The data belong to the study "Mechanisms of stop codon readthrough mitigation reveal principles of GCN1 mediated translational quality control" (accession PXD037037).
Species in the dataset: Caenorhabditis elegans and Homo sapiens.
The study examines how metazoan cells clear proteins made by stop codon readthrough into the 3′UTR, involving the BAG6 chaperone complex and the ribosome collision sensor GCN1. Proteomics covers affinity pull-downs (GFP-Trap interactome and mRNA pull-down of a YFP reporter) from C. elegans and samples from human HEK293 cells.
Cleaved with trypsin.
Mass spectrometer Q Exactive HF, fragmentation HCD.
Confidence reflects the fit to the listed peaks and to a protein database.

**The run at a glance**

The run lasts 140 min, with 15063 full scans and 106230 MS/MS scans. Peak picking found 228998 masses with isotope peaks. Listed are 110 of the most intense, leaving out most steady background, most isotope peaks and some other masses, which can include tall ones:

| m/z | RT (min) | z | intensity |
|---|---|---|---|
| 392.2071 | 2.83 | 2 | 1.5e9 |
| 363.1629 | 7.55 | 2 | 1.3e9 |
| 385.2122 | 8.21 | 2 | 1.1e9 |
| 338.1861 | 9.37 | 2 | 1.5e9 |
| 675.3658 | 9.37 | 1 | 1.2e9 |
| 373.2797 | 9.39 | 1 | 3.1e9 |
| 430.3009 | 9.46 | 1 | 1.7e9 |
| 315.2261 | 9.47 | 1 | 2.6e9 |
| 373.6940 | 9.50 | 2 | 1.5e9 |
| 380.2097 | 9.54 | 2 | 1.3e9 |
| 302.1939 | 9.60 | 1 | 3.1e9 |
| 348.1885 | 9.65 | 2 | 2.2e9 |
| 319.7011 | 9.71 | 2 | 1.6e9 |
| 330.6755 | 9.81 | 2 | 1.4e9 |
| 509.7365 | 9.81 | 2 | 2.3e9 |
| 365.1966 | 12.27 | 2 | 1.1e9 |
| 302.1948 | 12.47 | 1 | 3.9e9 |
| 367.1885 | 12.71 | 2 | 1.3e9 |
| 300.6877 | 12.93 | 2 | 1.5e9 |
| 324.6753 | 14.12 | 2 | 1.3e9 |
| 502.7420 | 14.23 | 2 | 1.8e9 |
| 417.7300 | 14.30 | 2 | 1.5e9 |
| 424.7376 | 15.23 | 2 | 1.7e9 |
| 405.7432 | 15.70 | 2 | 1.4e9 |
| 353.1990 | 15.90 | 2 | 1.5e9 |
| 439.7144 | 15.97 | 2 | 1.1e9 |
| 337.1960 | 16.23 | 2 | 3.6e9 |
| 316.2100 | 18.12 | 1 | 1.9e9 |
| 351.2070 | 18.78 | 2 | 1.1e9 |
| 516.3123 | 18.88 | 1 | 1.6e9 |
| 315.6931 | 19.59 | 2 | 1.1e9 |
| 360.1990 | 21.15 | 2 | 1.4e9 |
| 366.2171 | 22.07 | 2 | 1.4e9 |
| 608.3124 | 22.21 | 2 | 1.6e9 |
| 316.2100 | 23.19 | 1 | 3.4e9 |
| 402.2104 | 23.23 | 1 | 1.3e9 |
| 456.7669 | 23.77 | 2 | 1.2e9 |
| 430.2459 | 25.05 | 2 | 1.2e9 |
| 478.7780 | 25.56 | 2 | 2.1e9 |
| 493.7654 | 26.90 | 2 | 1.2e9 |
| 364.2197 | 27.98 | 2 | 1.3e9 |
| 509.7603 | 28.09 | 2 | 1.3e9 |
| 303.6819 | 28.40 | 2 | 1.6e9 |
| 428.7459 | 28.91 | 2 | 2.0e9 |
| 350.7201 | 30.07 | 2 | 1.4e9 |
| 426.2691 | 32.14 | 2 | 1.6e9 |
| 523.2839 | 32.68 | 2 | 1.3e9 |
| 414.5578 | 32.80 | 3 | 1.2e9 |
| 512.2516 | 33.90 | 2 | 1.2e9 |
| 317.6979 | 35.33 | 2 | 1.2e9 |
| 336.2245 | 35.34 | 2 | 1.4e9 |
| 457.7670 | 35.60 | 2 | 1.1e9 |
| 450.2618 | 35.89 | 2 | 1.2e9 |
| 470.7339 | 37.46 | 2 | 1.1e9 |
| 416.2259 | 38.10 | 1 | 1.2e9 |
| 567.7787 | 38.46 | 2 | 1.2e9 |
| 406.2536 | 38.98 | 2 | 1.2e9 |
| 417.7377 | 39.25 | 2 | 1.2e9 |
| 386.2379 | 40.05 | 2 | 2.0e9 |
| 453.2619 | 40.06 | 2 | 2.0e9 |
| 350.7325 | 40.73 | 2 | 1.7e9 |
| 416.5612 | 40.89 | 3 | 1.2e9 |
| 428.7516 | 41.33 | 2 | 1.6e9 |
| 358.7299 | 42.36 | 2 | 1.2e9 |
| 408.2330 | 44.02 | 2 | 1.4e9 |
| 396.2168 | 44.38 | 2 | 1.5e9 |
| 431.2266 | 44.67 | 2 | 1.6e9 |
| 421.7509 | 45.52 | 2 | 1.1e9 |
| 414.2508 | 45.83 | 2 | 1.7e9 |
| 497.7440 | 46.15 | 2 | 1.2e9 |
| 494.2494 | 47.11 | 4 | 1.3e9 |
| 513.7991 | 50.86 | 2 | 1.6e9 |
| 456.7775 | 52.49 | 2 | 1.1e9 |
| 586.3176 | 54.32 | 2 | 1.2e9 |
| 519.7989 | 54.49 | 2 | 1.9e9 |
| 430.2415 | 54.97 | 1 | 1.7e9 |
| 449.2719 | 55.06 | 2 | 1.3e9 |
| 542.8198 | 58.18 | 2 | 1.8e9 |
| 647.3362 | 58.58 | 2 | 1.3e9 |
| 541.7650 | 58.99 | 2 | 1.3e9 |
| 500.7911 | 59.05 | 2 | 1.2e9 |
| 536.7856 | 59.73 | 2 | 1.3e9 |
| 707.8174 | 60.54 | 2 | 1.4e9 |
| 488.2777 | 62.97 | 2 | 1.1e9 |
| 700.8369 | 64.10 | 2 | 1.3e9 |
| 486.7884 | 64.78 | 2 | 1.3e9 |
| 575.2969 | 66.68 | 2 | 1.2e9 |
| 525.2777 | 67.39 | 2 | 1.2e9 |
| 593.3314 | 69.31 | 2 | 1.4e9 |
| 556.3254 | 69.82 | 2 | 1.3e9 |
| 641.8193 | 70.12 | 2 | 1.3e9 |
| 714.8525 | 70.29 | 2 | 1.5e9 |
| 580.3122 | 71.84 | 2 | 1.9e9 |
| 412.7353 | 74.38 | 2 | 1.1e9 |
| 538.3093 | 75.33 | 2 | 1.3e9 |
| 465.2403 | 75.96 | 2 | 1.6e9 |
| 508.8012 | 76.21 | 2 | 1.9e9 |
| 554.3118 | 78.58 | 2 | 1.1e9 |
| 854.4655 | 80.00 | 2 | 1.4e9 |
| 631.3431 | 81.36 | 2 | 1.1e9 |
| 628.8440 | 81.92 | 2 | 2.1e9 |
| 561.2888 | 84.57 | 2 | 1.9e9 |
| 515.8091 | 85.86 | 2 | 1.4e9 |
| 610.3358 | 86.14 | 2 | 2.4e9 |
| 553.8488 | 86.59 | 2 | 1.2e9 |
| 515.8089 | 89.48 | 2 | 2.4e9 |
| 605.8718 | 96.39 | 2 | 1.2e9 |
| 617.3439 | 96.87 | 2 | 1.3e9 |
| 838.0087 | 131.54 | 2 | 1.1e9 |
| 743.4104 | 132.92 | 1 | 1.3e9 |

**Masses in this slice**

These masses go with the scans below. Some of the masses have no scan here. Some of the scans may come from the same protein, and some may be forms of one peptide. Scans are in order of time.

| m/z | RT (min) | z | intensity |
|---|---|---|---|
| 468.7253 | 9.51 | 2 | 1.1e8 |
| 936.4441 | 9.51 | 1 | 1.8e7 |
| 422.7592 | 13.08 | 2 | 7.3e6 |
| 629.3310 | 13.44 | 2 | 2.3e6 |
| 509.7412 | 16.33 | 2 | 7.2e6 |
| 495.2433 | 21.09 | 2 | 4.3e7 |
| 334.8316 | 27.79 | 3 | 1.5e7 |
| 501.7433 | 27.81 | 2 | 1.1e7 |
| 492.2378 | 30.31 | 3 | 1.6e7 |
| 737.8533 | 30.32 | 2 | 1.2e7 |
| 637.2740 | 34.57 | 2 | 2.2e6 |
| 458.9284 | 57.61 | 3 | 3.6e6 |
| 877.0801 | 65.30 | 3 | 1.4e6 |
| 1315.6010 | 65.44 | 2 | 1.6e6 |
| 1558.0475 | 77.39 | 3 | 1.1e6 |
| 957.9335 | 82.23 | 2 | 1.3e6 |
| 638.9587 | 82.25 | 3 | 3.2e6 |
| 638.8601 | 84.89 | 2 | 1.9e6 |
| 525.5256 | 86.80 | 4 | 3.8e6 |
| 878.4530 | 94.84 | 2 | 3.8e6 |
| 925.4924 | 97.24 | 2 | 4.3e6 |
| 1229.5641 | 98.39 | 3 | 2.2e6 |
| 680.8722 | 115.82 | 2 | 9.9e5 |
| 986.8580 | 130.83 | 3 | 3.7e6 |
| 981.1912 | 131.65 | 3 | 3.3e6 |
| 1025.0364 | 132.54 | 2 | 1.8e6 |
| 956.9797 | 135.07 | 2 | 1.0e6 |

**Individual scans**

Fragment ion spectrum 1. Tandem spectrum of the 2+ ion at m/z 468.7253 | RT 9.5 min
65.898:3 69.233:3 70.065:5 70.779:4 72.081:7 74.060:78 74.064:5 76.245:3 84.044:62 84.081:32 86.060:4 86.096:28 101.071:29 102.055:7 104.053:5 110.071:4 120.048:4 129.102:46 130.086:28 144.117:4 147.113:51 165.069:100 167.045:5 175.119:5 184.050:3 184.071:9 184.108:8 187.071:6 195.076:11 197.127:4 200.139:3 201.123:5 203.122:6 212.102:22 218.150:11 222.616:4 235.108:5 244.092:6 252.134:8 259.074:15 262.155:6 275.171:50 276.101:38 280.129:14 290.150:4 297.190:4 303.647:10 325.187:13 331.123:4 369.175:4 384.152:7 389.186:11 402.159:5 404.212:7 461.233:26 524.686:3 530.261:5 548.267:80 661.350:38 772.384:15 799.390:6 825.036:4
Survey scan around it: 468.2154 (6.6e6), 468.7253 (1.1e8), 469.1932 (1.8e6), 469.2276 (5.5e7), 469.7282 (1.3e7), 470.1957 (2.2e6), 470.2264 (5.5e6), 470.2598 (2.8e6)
Best hit: M[Oxidation]QLSGEGAK (99%)
Protein: Mitochondrial 2-oxoglutarate/malate carrier protein (SLC25A11, Q02978, Homo sapiens)
Interpreted peaks: 147.113 y1 +K, 218.150 y2 +A, 275.171 y3 +G, 404.212 y4 +E, 461.233 y5 +G, 548.267 y6 +S, 661.350 y7 +L, 276.101 b2 +M[Oxidation]Q, 389.186 b3 +L, 129.102 y1-18, 130.086 y1-17, 200.139 y2-18, 201.123 y2-17, 530.261 y6-18, 772.384 y8-17, 212.102 b2-64, 259.074 b2-17, 325.187 b3-64, 120.048 a1, 187.071 GE internal, 244.092 GEG internal, 331.123 SGEG internal, 84.044 imm. E-18, 84.081 imm. K-17, 86.096 imm. L/I, 101.071 imm. Q, 102.055 imm. E, 104.053 imm. M

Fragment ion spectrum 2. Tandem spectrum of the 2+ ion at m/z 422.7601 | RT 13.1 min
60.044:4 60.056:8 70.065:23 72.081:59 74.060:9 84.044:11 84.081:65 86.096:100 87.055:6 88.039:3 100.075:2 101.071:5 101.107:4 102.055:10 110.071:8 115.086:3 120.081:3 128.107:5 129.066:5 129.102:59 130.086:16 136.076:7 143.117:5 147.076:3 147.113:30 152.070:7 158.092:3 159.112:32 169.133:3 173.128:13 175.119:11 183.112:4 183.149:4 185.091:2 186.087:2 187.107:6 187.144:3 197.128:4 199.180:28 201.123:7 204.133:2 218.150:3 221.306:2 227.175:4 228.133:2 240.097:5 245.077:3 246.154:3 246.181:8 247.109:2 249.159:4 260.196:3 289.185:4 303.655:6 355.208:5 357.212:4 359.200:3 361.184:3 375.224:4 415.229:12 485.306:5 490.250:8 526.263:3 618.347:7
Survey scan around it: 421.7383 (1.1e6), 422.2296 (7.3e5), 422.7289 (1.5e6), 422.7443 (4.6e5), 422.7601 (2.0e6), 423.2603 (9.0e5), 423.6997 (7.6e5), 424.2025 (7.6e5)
Best hit: IIKDDIK (98%)
Protein: Nesprin-2 (SYNE2, Q8WXH0, Homo sapiens)
Interpreted peaks: 147.113 y1 +K, 260.196 y2 +I, 375.224 y3 +D, 490.250 y4 +D, 618.347 y5 +K, 227.175 b2 +II, 129.102 y1-18, 130.086 y1-17, 357.212 y3-18, 199.180 a2, 84.081 imm. K-17, 86.096 imm. L/I, 88.039 imm. D, 101.107 imm. K

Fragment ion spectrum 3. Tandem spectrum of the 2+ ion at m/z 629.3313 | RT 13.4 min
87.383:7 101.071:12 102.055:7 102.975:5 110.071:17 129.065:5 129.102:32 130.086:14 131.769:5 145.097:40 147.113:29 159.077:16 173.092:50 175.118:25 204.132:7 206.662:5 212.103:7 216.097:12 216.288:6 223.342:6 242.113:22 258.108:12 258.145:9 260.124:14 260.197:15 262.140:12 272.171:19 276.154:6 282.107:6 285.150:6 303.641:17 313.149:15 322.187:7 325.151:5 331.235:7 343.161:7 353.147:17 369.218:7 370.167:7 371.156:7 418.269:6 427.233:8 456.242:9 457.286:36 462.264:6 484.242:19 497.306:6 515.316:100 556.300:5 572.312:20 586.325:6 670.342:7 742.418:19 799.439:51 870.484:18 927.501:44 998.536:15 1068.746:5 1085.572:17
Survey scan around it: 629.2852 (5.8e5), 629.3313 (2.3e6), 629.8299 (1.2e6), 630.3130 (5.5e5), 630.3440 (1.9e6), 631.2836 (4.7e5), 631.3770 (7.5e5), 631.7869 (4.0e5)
Best hit: TASAGAGGIDGKPR (99%)
Protein: Mitochondrial 2-oxoglutarate/malate carrier protein (SLC25A11, Q02978, Homo sapiens)
Interpreted peaks: 175.118 y1 +R, 272.171 y2 +P, 457.286 y4 +GK, 572.312 y5 +D, 742.418 y7 +GI, 799.439 y8 +G, 870.484 y9 +A, 927.501 y10 +G, 998.536 y11 +A, 1085.572 y12 +S, 173.092 b2 +TA, 260.124 b3 +S, 427.233 y9-17^2+, 242.113 b3-18, 313.149 b4-18, 370.167 b5-18, 145.097 a2, 101.071 AG-28 internal, 129.065 AG internal, 159.077 AS internal, 216.097 SAG internal, 343.161 GGID internal

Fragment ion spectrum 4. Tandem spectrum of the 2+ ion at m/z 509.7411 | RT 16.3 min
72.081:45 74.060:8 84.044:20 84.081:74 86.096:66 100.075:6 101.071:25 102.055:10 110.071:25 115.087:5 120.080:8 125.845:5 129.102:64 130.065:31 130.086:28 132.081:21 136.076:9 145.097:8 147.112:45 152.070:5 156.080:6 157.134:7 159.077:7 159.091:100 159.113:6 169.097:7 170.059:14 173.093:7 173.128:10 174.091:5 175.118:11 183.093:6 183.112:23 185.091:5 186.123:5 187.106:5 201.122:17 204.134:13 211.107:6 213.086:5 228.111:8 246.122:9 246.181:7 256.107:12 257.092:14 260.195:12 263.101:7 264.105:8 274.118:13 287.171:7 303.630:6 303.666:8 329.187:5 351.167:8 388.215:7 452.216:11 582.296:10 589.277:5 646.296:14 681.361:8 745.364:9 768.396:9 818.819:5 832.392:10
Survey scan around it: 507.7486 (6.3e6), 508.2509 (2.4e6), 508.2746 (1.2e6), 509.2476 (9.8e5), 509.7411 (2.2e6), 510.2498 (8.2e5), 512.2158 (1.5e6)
Best hit: WSVGHTM[Oxidation]GK (99%)
Protein: Ubiquinol-cytochrome c reductase complex assembly factor 4 (UQCC4, Q4G0I0, Homo sapiens)
Interpreted peaks: 147.112 y1 +K, 204.134 y2 +G, 351.167 y3 +M[Oxidation], 452.216 y4 +T, 589.277 y5 +H, 646.296 y6 +G, 745.364 y7 +V, 832.392 y8 +S, 274.118 b2 +WS, 129.102 y1-18, 130.086 y1-17, 186.123 y2-18, 187.106 y2-17, 287.171 y3-64, 388.215 y4-64, 582.296 y6-64, 681.361 y7-64, 768.396 y8-64, 256.107 b2-18, 246.122 a2, 72.081 imm. V, 74.060 imm. T, 84.081 imm. K-17, 110.071 imm. H, 159.091 imm. W

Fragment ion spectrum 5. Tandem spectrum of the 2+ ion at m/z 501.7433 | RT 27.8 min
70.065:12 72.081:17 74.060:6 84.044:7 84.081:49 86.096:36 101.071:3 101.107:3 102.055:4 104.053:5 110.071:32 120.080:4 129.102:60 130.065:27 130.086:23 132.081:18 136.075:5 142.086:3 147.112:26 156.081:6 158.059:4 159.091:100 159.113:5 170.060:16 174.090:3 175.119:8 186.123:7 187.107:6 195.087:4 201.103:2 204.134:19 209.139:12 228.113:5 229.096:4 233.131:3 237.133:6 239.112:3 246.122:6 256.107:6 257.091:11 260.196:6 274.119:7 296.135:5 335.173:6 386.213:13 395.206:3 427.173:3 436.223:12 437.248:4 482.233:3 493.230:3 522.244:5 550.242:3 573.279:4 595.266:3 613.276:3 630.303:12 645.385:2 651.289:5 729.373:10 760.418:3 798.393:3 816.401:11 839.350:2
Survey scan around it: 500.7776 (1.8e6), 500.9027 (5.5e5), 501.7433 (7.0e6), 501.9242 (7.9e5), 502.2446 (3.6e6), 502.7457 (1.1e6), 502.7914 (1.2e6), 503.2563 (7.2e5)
Compared with scan 4, the neutral mass is about 16.00 Da lighter. Recurring here: scan 4's b2, y1 and y2. Shifted by that mass: that scan's y3 to 335.173, y4 to 436.223, y5 to 573.279, y6 to 630.303, y7 to 729.373.
Best hit: WSVGHTMGK (99%)
Protein: Ubiquinol-cytochrome c reductase complex assembly factor 4 (UQCC4, Q4G0I0, Homo sapiens)
Interpreted peaks: 147.112 y1 +K, 204.134 y2 +G, 335.173 y3 +M, 436.223 y4 +T, 573.279 y5 +H, 630.303 y6 +G, 729.373 y7 +V, 816.401 y8 +S, 274.119 b2 +WS, 129.102 y1-18, 130.086 y1-17, 186.123 y2-18, 187.107 y2-17, 613.276 y6-17, 798.393 y8-18, 256.107 b2-18, 246.122 a2, 493.230 p-17^2+, 195.087 GH internal, 239.112 HT internal, 296.135 GHT internal, 395.206 VGHT internal, 427.173 GHTM internal, 72.081 imm. V, 74.060 imm. T, 84.081 imm. K-17, 101.107 imm. K, 104.053 imm. M, 110.071 imm. H, 159.091 imm. W

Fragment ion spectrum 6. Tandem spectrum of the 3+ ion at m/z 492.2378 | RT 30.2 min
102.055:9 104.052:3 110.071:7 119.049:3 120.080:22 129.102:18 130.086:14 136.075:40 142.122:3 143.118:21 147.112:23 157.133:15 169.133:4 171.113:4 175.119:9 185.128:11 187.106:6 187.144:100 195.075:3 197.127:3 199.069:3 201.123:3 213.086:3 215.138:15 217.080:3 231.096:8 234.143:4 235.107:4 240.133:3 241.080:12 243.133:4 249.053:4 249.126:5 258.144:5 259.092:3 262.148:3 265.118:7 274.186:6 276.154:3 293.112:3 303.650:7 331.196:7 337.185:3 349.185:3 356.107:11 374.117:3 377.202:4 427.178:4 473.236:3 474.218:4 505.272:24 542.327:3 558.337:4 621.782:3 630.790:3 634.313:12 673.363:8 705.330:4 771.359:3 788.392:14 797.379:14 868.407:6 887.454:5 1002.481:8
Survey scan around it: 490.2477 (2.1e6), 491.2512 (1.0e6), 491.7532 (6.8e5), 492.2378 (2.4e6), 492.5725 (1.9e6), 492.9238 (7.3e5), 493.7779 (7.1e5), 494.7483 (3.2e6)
Best hit: TLEEDVDDRAPSK (99%)
Protein: Nucleolar GTP-binding protein 2 (GNL2, Q13823, Homo sapiens)
Interpreted peaks: 147.112 y1 +K, 234.143 y2 +S, 331.196 y3 +P, 558.337 y5 +RA, 673.363 y6 +D, 337.185 y6^2+, 788.392 y7 +D, 887.454 y8 +V, 1002.481 y9 +D, 630.790 y11^2+ +EE, 215.138 b2 +TL, 129.102 y1-18, 130.086 y1-17, 771.359 y7-17, 621.782 y11-18^2+, 197.127 b2-18, 187.144 a2, 356.107 EED-18 internal, 374.117 EED internal, 102.055 imm. E
Probably co-isolated: LAYEGVSSR, charge 2, m/z 491.25; its peaks: 175.119 y1, 185.128 b2, 349.185 y3, 505.272 y5, 634.313 y6, 797.379 y7

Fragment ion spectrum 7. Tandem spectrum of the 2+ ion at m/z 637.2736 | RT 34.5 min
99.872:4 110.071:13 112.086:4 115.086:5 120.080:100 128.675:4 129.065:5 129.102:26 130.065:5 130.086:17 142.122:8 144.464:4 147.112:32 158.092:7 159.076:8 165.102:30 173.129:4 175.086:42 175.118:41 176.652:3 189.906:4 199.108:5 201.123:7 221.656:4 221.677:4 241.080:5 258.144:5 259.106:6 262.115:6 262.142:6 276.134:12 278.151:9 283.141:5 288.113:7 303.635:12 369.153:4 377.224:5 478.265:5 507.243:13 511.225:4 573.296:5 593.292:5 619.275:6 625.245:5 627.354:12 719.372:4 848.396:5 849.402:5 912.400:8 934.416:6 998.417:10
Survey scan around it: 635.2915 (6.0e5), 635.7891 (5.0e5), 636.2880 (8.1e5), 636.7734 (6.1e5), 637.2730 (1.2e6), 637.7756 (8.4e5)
Best hit: FQEEM[Oxidation]DTVMK (99%)
Protein: Nucleolar GTP-binding protein 2 (GNL2, Q13823, Homo sapiens)
Interpreted peaks: 147.112 y1 +K, 278.151 y2 +M, 377.224 y3 +V, 478.265 y4 +T, 593.292 y5 +D, 998.417 y8 +EEM[Oxidation], 276.134 b2 +FQ, 129.102 y1-18, 130.086 y1-17, 934.416 y8-64, 259.106 b2-17, 120.080 imm. F

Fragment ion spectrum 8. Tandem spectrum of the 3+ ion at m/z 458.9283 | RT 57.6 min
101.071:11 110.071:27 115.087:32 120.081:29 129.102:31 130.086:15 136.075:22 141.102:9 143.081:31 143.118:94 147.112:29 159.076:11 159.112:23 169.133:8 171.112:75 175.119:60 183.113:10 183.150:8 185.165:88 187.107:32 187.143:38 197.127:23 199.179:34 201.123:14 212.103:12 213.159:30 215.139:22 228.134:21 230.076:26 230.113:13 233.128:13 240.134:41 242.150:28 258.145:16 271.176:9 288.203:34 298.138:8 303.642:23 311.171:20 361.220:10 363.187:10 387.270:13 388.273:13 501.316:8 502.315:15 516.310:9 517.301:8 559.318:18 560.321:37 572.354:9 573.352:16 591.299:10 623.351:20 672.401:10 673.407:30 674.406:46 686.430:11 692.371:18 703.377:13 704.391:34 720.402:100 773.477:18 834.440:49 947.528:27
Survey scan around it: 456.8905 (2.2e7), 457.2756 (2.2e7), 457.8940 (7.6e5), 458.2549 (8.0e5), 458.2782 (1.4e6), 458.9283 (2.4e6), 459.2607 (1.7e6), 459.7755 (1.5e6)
Best hit: VAASVLNPYVK[Carboxymethyl]R (75%)
Protein: ATP synthase peripheral stalk subunit OSCP, mitochondrial (ATP5PO, P48047, Homo sapiens), if the peptide is right
Interpreted peaks: 175.119 y1 +R, 361.220 y2 +K[Carboxymethyl], 623.351 y4 +YV, 720.402 y5 +P, 834.440 y6 +N, 947.528 y7 +L, 171.112 b2 +VA, 242.150 b3 +A, 703.377 y5-17, 311.171 b4-18, 143.118 a2, 212.103 AAS-18 internal, 230.113 AAS internal, 240.134 ASV-18 internal, 258.145 ASV internal, 136.075 imm. Y

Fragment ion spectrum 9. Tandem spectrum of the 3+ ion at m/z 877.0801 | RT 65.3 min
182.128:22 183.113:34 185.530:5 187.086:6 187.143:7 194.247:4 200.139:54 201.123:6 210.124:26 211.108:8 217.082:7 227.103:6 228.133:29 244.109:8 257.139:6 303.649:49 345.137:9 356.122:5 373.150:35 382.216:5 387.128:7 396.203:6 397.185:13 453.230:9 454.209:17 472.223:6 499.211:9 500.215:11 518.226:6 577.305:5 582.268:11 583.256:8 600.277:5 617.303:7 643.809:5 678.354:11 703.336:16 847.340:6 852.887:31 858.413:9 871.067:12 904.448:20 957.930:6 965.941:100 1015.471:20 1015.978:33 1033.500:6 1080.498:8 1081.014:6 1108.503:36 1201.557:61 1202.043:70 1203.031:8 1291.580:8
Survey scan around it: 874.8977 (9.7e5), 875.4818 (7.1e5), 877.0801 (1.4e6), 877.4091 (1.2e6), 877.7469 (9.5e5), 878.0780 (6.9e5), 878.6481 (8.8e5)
Best hit: QVWGEVPEPSDRSEEPETPAAYR (90%)
Protein: Ubiquinol-cytochrome c reductase complex assembly factor 4 (UQCC4, Q4G0I0, Homo sapiens)
Interpreted peaks: 577.305 y5, 678.354 y6 +T, 904.448 y8 +PE, 1033.500 y9 +E, 703.336 y12^2+ +RSE, 852.887 y15^2+ +PSD, 965.941 y17^2+ +PE, 1015.471 y18^2+ +V, 1108.503 y20^2+ +GE, 1201.557 y21^2+ +W, 228.133 b2 +QV, 600.277 b5 +WGE, 210.124 b2-18, 211.108 b2-17, 396.203 b3-18, 397.185 b3-17, 454.209 b4-17, 582.268 b5-18, 583.256 b5-17, 200.139 a2, 871.067 p-18^3+, 217.082 SE internal, 227.103 PE internal, 244.109 WG internal, 373.150 WGE internal, 1015.978 y18^2+ isotope

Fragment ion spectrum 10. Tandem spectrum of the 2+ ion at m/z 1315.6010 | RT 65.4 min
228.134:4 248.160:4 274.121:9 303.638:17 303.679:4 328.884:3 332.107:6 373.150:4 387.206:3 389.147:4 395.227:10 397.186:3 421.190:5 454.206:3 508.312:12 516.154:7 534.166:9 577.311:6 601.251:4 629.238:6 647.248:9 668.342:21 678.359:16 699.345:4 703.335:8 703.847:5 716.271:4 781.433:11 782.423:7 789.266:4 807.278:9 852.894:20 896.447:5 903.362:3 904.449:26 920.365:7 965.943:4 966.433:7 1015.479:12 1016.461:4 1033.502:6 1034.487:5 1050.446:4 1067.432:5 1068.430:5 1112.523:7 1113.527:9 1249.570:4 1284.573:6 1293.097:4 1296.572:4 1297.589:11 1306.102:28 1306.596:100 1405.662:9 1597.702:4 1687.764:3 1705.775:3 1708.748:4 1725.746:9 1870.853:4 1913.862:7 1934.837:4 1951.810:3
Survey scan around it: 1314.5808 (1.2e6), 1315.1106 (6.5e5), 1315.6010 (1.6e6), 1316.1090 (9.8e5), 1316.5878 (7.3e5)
Best hit: QVWGEVPEPSDRSEEPETPAAYR with an M+1 precursor (30%); else Q[Deamidated]VWGEVPEPSDRSEEPETPAAYR (5%)
Protein: Ubiquinol-cytochrome c reductase complex assembly factor 4 (UQCC4, Q4G0I0, Homo sapiens), if the peptide is right
Interpreted peaks (first sequence): 577.311 y5, 678.359 y6 +T, 904.449 y8 +PE, 1033.502 y9 +E, 1249.570 y11 +SE, 1405.662 y12 +R, 703.335 y12^2+, 852.894 y15^2+ +PSD, 965.943 y17^2+ +PE, 1015.479 y18^2+ +V, 228.134 b2 +QV, 699.345 b6, 1725.746 b15, 1016.461 y9-17, 1687.764 y15-17, 1913.862 y17-17, 397.186 b3-17, 454.206 b4-17, 1708.748 b15-17, 1934.837 b17-17, 1306.102 p-18^2+, 1306.596 p-17^2+, 373.150 WGE internal

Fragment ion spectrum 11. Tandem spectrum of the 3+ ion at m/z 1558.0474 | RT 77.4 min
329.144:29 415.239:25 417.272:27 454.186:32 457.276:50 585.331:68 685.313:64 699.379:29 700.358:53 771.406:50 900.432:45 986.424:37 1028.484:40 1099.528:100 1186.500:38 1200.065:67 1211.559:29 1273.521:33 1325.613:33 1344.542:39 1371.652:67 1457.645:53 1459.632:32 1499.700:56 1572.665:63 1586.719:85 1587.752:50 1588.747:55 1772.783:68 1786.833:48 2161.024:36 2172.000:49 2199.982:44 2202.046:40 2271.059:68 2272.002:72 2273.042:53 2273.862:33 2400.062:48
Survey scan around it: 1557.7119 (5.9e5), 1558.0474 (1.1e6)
Best hit: QLC[Carbamidomethyl]AEHGISPEGIVEEFATEGTDRKDVFFYQADDEHYIPR with an M+3 precursor (25%); else QLC[Carbamidomethyl]AEHGISPEGIVEEFATEGTDRKDVFFYQ[Deamidated]ADDEHYIPR with an M+2 precursor (15%); else Q[Deamidated]LC[Carbamidomethyl]AEHGISPEGIVEEFATEGTDRKDVFFYQADDEHYIPR with an M+2 precursor (15%)
A deamidated peptide is hard to tell from a heavier isotope of the unmodified one.
Protein: Tubulin gamma-2 chain (TUBG2, Q9NRH3, Homo sapiens) (or a close relative), if the peptide is right
Interpreted peaks (first sequence): 900.432 y14^2+, 2271.059 y39^2+, 1099.528 b20^2+

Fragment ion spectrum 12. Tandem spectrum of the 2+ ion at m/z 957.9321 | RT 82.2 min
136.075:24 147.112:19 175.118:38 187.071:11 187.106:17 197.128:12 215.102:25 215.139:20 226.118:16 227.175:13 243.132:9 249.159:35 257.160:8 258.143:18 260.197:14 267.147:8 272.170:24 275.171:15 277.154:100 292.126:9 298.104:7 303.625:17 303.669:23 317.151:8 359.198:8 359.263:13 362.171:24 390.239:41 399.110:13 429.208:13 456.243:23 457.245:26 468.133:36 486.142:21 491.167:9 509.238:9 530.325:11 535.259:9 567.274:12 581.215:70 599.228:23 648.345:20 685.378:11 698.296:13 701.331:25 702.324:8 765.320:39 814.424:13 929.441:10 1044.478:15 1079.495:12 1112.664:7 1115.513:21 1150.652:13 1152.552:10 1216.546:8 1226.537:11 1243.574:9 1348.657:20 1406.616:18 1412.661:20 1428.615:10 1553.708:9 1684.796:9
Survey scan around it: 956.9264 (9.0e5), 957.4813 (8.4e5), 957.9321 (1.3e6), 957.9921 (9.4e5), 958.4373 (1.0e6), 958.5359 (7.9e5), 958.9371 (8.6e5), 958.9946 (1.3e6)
Best hit: DVFFYQADDEHYIPR (99%)
Protein: Tubulin gamma-2 chain (TUBG2, Q9NRH3, Homo sapiens) (or a close relative)
Interpreted peaks: 175.118 y1 +R, 272.170 y2 +P, 685.378 y5 +HYI, 814.424 y6 +E, 929.441 y7 +D, 1044.478 y8 +D, 1115.513 y9 +A, 1243.574 y10 +Q, 1406.616 y11 +Y, 1553.708 y12 +F, 215.102 b2 +DV, 362.171 b3 +F, 509.238 b4 +F, 1226.537 y10-17, 187.106 a2, 136.075 imm. Y

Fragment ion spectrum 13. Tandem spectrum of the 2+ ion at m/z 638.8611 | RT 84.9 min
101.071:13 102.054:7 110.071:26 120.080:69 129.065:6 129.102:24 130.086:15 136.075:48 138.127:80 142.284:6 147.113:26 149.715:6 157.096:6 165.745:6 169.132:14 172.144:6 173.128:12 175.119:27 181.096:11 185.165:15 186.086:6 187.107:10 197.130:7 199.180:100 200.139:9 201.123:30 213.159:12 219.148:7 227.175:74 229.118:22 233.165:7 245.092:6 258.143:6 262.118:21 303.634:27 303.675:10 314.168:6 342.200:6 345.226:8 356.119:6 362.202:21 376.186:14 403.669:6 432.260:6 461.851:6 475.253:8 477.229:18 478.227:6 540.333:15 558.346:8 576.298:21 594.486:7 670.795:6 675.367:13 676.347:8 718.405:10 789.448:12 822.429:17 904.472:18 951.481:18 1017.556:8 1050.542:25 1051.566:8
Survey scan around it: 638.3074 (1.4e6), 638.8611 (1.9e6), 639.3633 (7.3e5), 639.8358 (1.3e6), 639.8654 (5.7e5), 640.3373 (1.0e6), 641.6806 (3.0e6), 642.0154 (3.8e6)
Best hit: ILVEFVVDSQK (99%)
Protein: Outer kinetochore KNL1 complex subunit ZWINT (ZWINT, O95229, Homo sapiens)
Interpreted peaks: 147.113 y1 +K, 362.202 y3 +SQ, 477.229 y4 +D, 576.298 y5 +V, 675.367 y6 +V, 822.429 y7 +F, 951.481 y8 +E, 1050.542 y9 +V, 227.175 b2 +IL, 129.102 y1-18, 130.086 y1-17, 258.143 y2-17, 199.180 a2, 314.168 VVD internal, 342.200 LVE internal, 376.186 VEF internal, 475.253 VEFV internal, 101.071 imm. Q, 102.054 imm. E, 120.080 imm. F

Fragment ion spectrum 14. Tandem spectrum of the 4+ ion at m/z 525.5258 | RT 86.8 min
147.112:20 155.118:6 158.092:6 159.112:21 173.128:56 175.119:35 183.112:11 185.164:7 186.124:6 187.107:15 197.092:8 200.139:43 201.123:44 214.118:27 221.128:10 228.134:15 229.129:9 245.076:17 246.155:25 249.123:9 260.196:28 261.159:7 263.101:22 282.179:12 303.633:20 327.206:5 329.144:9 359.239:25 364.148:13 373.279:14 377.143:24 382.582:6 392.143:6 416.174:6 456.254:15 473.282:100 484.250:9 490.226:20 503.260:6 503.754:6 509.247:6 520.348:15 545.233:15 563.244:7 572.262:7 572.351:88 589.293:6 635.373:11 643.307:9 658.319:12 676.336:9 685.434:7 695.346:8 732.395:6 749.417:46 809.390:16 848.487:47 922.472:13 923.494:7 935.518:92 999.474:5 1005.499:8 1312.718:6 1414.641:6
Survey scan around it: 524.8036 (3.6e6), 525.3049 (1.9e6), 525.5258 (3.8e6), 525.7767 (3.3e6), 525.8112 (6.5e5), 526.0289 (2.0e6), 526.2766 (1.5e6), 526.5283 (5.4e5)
Best hit: NIK[Carboxymethyl]HSGNITFDEIVNIAR (70%)
Protein: Large ribosomal subunit protein uL11 (RPL12, P30050, Homo sapiens), if the peptide is right
Interpreted peaks: 175.119 y1 +R, 246.155 y2 +A, 359.239 y3 +I, 473.282 y4 +N, 572.351 y5 +V, 685.434 y6 +I, 228.134 b2 +NI, 695.346 b6, 809.390 b7 +N, 922.472 b8 +I, 643.307 b11^2+ +TFD, 158.092 y1-17, 229.129 y2-17, 456.254 y4-17, 503.260 b9-18^2+, 503.754 b9-17^2+, 200.139 a2, 364.148 TFD internal, 392.143 FDE internal

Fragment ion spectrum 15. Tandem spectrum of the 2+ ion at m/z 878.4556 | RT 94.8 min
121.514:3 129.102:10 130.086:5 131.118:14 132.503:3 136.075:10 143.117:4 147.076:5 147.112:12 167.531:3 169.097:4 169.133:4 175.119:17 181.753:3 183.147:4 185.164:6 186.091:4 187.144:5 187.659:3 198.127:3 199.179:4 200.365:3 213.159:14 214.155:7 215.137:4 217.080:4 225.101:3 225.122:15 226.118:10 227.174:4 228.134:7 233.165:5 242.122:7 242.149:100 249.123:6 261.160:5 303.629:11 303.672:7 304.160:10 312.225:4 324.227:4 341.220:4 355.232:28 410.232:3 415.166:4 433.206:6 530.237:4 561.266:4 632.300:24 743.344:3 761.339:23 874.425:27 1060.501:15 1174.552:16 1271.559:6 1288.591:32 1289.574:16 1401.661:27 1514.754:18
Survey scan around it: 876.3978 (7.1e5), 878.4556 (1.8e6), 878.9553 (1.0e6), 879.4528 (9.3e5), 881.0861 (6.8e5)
Best hit: IQILNNWLEAQEER (99%)
Protein: Nesprin-2 (SYNE2, Q8WXH0, Homo sapiens)
Interpreted peaks: 175.119 y1 +R, 304.160 y2 +E, 433.206 y3 +E, 561.266 y4 +Q, 632.300 y5 +A, 761.339 y6 +E, 874.425 y7 +L, 1060.501 y8 +W, 1174.552 y9 +N, 1288.591 y10 +N, 1401.661 y11 +L, 1514.754 y12 +I, 242.149 b2 +IQ, 355.232 b3 +I, 1271.559 y10-17, 225.122 b2-17, 214.155 a2, 199.179 IL-28 internal, 227.174 IL internal, 228.134 LN internal, 341.220 ILN internal

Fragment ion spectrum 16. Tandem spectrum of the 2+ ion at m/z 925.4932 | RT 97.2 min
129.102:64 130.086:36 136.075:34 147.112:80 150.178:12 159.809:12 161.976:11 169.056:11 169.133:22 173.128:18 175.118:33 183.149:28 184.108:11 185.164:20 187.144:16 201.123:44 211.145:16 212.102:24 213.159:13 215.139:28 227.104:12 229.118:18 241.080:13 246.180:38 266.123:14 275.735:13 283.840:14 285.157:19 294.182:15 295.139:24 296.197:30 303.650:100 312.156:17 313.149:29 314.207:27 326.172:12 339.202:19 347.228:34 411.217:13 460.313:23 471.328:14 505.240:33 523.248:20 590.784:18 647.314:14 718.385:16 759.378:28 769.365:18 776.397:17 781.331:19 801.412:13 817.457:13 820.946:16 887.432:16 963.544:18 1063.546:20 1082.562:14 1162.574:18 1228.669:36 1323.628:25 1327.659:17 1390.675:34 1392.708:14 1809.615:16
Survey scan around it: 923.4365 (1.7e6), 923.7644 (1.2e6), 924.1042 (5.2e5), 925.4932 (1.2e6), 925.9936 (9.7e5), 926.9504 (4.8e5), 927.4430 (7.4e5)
Best hit: EVPNT[Dehydrated]VHQFQLDITVK (85%)
Protein: NADH dehydrogenase [ubiquinone] 1 alpha subcomplex subunit 6 (NDUFA6, P56556, Homo sapiens)
Interpreted peaks: 147.112 y1 +K, 246.180 y2 +V, 347.228 y3 +T, 460.313 y4 +I, 963.544 y8, 1228.669 y10 +HQ, 229.118 b2 +EV, 326.172 b3 +P, 523.248 b5 +NT[Dehydrated], 759.378 b7 +VH, 887.432 b8 +Q, 1162.574 b10 +FQ, 1390.675 b12 +LD, 129.102 y1-18, 130.086 y1-17, 505.240 b5-18, 201.123 a2, 295.139 PNT[Dehydrated] internal, 296.197 ITV-18 internal, 314.207 ITV internal

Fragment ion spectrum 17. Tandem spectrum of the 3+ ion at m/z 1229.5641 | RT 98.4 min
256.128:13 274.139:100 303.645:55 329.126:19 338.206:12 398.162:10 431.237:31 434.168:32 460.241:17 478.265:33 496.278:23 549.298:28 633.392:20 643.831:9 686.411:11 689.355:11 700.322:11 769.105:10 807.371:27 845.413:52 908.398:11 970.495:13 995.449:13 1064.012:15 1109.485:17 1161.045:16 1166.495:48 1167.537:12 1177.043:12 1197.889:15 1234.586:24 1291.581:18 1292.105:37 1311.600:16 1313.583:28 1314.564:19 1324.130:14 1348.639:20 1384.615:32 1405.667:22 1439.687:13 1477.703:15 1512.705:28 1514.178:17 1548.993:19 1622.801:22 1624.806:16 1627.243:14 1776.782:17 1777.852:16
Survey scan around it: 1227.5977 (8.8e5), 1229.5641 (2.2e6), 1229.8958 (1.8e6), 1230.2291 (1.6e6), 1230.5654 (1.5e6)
Best hit: EILGTAQSVGC[Carbamidomethyl]N[Ammonia-loss]VDGRHPHDIIDDINSGAVEC[Carbamidomethyl]PAS (20%); else EILGTAQ[Ammonia-loss]SVGC[Carbamidomethyl]NVDGRHPHDIIDDINSGAVEC[Carbamidomethyl]PAS (15%)
The fragments leave the site open.
Protein: Large ribosomal subunit protein uL11 (RPL12, P30050, Homo sapiens), if the peptide is right
Interpreted peaks (first sequence): 274.139 y3 +PAS, 434.168 y4 +C[Carbamidomethyl], 1777.852 b17, 1234.586 b23^2+, 1292.105 b24^2+ +D, 1348.639 b25^2+ +I, 1405.667 b26^2+ +N, 1477.703 b28^2+ +SG, 1627.243 b31^2+ +AVE, 256.128 y3-18, 338.206 b3-18, 496.278 b5-18, 329.126 C[Carbamidomethyl]PA internal

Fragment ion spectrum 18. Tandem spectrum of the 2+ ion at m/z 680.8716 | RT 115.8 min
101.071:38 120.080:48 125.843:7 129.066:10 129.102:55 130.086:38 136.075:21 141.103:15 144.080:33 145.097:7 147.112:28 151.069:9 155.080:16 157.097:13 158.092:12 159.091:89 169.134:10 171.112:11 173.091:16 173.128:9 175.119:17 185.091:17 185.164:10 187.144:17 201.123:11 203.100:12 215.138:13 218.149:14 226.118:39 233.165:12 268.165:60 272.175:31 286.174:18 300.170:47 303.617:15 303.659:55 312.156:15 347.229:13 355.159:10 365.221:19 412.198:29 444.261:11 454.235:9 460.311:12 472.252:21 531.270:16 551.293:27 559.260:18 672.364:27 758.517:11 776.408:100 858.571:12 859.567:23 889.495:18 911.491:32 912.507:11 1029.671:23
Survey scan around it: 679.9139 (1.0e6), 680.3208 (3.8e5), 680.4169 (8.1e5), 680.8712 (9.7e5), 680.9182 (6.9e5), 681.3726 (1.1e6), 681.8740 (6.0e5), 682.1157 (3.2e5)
Best hit: ATLWIPQWFAK (99%)
Protein: Sphingomyelin phosphodiesterase 4 (SMPD4, Q9NXE4, Homo sapiens)
Interpreted peaks: 147.112 y1 +K, 218.149 y2 +A, 365.221 y3 +F, 551.293 y4 +W, 776.408 y6 +PQ, 889.495 y7 +I, 173.091 b2 +AT, 286.174 b3 +L, 472.252 b4 +W, 129.102 y1-18, 130.086 y1-17, 201.123 y2-17, 155.080 b2-18, 268.165 b3-18, 145.097 a2, 444.261 a4, 672.364 p-17^2+, 187.144 TL-28 internal, 215.138 TL internal, 226.118 PQ internal, 272.175 LW-28 internal, 300.170 LW internal, 412.198 PQW internal, 101.071 imm. Q, 120.080 imm. F, 159.091 imm. W

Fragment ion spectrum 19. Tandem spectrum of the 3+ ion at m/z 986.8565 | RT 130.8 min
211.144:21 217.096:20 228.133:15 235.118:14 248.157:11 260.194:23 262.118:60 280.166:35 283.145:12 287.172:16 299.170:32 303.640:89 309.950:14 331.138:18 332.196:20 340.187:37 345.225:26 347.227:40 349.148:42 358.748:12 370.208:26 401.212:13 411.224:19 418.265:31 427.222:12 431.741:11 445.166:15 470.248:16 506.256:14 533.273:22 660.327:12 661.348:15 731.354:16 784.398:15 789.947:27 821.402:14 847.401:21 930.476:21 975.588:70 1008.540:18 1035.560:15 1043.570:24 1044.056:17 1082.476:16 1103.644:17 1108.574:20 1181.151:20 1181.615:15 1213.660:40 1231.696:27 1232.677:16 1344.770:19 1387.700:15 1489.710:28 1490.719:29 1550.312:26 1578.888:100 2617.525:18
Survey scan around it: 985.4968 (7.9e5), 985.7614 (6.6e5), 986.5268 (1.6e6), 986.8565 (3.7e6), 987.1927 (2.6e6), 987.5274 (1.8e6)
Best hit: AIFNSPLEAAM[Oxidation]AFPHLQQPSFLLASLK with an M+1 precursor (85%)
Protein: Sphingomyelin phosphodiesterase 4 (SMPD4, Q9NXE4, Homo sapiens)
Interpreted peaks: 260.194 y2 +LK, 347.227 y3 +S, 418.265 y4 +A, 975.588 y9, 1103.644 y10 +Q, 1231.696 y11 +Q, 1344.770 y12 +L, 1578.888 y14 +PH, 789.947 y14^2+, 1043.570 y19^2+, 332.196 b3 +AIF, 533.273 b5 +NS, 331.138 FNS-18 internal, 340.187 PLE internal, 349.148 FNS internal, 370.208 LQQ internal, 411.224 PLEA internal

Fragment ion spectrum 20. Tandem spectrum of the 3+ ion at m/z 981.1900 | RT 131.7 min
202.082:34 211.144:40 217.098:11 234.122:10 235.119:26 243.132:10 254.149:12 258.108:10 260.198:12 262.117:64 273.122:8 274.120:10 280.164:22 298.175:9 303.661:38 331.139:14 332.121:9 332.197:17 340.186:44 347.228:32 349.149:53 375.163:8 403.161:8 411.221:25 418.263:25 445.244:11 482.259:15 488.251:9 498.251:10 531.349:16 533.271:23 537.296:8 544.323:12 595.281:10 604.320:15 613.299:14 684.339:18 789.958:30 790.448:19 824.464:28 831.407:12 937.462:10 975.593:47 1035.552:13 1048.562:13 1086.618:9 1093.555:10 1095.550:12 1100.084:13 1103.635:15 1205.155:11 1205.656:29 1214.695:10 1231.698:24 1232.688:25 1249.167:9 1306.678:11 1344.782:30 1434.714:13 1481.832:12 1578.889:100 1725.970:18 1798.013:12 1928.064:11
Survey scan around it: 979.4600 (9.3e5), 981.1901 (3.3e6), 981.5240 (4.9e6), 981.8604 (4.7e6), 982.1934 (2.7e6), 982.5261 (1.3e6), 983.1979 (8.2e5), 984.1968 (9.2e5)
Best hit: AIFNSPLEAAMAFPHLQQPSFLLASLK (99%)
Protein: Sphingomyelin phosphodiesterase 4 (SMPD4, Q9NXE4, Homo sapiens)
Interpreted peaks: 260.198 y2 +LK, 347.228 y3 +S, 418.263 y4 +A, 531.349 y5 +L, 975.593 y9, 1103.635 y10 +Q, 1231.698 y11 +Q, 1344.782 y12 +L, 1481.832 y13 +H, 1578.889 y14 +P, 789.958 y14^2+, 1725.970 y15 +F, 1928.064 y17 +MA, 1035.552 y19^2+ +AA, 1100.084 y20^2+ +E, 1205.155 y22^2+ +PL, 332.197 b3 +AIF, 533.271 b5 +NS, 1086.618 y10-17, 1214.695 y11-17, 613.299 b6-17, 274.120 AAM internal, 280.164 SPL-18 internal, 298.175 SPL internal, 331.139 FNS-18 internal, 340.186 PLE internal, 349.149 FNS internal, 411.221 PLEA internal, 445.244 PSFL internal, 482.259 PLEAA internal, 604.320 PHLQQ internal, 1205.656 y22^2+ isotope

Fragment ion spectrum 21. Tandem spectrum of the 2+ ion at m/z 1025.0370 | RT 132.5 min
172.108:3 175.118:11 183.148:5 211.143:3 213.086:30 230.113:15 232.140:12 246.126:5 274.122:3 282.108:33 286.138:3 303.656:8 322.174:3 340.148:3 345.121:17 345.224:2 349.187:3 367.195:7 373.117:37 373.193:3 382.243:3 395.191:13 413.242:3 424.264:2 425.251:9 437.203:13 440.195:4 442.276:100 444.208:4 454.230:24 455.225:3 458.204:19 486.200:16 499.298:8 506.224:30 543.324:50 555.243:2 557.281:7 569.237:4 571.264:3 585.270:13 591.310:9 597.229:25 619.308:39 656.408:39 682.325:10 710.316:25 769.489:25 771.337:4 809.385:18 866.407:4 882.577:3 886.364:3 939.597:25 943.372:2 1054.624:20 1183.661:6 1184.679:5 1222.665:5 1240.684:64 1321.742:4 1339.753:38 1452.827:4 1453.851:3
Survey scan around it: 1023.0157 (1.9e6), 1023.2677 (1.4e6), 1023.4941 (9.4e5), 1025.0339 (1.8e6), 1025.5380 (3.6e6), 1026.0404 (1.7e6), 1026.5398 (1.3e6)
Best hit: [Gln->pyro-Glu]-QLPDC[Carbamidomethyl]IVGEDGLILTPLGR (99%)
Protein: Sphingomyelin phosphodiesterase 4 (SMPD4, Q9NXE4, Homo sapiens)
Interpreted peaks: 175.118 y1 +R, 232.140 y2 +G, 345.224 y3 +L, 442.276 y4 +P, 543.324 y5 +T, 656.408 y6 +L, 769.489 y7 +I, 882.577 y8 +L, 939.597 y9 +G, 1054.624 y10 +D, 1183.661 y11 +E, 1240.684 y12 +G, 1339.753 y13 +V, 1452.827 y14 +I, 322.174 b3 +[Gln->pyro-Glu]-QLP, 437.203 b4 +D, 597.229 b5 +C[Carbamidomethyl], 710.316 b6 +I, 809.385 b7 +V, 866.407 b8 +G, 424.264 y4-18, 425.251 y4-17, 1222.665 y12-18, 1321.742 y13-18, 569.237 a5, 682.325 a6, 183.148 LP-28 internal, 211.143 LP internal, 213.086 PD internal, 246.126 C[Carbamidomethyl]I-28 internal, 274.122 C[Carbamidomethyl]I internal, 286.138 VGE internal, 373.117 PDC[Carbamidomethyl] internal, 373.193 C[Carbamidomethyl]IV internal, 486.200 LPDC[Carbamidomethyl] internal, 585.270 PDC[Carbamidomethyl]IV internal

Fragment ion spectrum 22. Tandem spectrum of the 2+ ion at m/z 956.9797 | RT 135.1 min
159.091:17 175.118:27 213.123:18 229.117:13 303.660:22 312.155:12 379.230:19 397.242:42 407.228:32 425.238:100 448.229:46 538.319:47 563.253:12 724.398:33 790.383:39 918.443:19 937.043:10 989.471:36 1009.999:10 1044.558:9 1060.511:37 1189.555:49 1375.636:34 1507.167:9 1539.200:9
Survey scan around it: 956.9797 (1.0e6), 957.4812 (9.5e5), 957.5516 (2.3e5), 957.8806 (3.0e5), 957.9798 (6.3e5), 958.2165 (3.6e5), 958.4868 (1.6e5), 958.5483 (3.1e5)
Best hit: [Gln->pyro-Glu]-QLSLLWEAAQGAVDSWR (99%)
Protein: Nesprin-2 (SYNE2, Q8WXH0, Homo sapiens)
Interpreted peaks: 175.118 y1 +R, 448.229 y3 +SW, 563.253 y4 +D, 790.383 y7 +GAV, 918.443 y8 +Q, 989.471 y9 +A, 1060.511 y10 +A, 1189.555 y11 +E, 1375.636 y12 +W, 312.155 b3 +[Gln->pyro-Glu]-QLS, 425.238 b4 +L, 538.319 b5 +L, 724.398 b6 +W, 407.228 b4-18, 397.242 a4, 159.091 imm. W

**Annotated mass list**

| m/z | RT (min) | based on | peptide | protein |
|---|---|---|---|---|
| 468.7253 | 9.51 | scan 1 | M[Oxidation]QLSGEGAK | SLC25A11 |
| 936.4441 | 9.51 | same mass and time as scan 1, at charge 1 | M[Oxidation]QLSGEGAK | SLC25A11 |
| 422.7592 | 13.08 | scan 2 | IIKDDIK | SYNE2 |
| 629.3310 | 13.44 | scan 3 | TASAGAGGIDGKPR | SLC25A11 |
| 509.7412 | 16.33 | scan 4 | WSVGHTM[Oxidation]GK | UQCC4 |
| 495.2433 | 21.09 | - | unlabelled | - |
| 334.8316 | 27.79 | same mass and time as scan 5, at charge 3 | WSVGHTMGK | UQCC4 |
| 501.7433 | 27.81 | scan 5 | WSVGHTMGK | UQCC4 |
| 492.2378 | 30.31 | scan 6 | TLEEDVDDRAPSK | GNL2 |
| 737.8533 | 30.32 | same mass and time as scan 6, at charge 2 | TLEEDVDDRAPSK | GNL2 |
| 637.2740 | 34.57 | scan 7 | FQEEM[Oxidation]DTVMK | GNL2 |
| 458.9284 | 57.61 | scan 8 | VAASVLNPYVK[Carboxymethyl]R (uncertain) | ATP5PO, if the peptide is right |
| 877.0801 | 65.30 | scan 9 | QVWGEVPEPSDRSEEPETPAAYR | UQCC4 |
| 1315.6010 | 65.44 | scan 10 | QVWGEVPEPSDRSEEPETPAAYR with an M+1 precursor (only a guess) | UQCC4, if the peptide is right |
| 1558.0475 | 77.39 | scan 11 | QLC[Carbamidomethyl]AEHGISPEGIVEEFATEGTDRKDVFFYQADDEHYIPR with an M+3 precursor (only a guess) | TUBG2 (or a close relative), if the peptide is right |
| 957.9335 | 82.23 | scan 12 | DVFFYQADDEHYIPR | TUBG2 (or a close relative) |
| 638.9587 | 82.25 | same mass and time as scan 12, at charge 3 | DVFFYQADDEHYIPR | TUBG2 (or a close relative) |
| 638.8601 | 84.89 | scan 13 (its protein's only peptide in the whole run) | ILVEFVVDSQK | ZWINT (rests on one peptide) |
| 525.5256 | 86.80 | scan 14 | NIK[Carboxymethyl]HSGNITFDEIVNIAR (uncertain) | RPL12, if the peptide is right |
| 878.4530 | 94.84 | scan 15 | IQILNNWLEAQEER | SYNE2 |
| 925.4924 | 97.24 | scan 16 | EVPNT[Dehydrated]VHQFQLDITVK | NDUFA6 |
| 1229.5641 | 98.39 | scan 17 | EILGTAQSVGC[Carbamidomethyl]N[Ammonia-loss]VDGRHPHDIIDDINSGAVEC[Carbamidomethyl]PAS (only a guess) | RPL12, if the peptide is right |
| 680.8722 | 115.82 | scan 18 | ATLWIPQWFAK | SMPD4 |
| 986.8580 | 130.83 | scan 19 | AIFNSPLEAAM[Oxidation]AFPHLQQPSFLLASLK with an M+1 precursor | SMPD4 |
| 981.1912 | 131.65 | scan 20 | AIFNSPLEAAMAFPHLQQPSFLLASLK | SMPD4 |
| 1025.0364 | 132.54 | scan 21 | [Gln->pyro-Glu]-QLPDC[Carbamidomethyl]IVGEDGLILTPLGR | SMPD4 |
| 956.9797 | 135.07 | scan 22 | [Gln->pyro-Glu]-QLSLLWEAAQGAVDSWR | SYNE2 |

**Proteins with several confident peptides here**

- Scans 1 and 3: 2 peptides of Mitochondrial 2-oxoglutarate/malate carrier protein (SLC25A11, Q02978, Homo sapiens). These scans cover residues 4-17 and 49-57 of its 314 residues.
- Scans 2, 15 and 22: 3 peptides of Nesprin-2 (SYNE2, Q8WXH0, Homo sapiens). These scans cover residues 2327-2333, 5179-5192 and 6637-6653 of its 6885 residues.
- Scans 4, 5 and 9: 2 peptides of Ubiquinol-cytochrome c reductase complex assembly factor 4 (UQCC4, Q4G0I0, Homo sapiens). These scans cover residues 62-70 and 107-129 of its 132 residues. Scan 10 may belong here too.
- Scans 6 and 7: 2 peptides of Nucleolar GTP-binding protein 2 (GNL2, Q13823, Homo sapiens). These scans cover residues 95-104 and 642-654 of its 731 residues.
- Scans 18, 19, 20 and 21: 3 peptides of Sphingomyelin phosphodiesterase 4 (SMPD4, Q9NXE4, Homo sapiens). These scans cover residues 18-28, 30-56 and 694-712 of its 866 residues.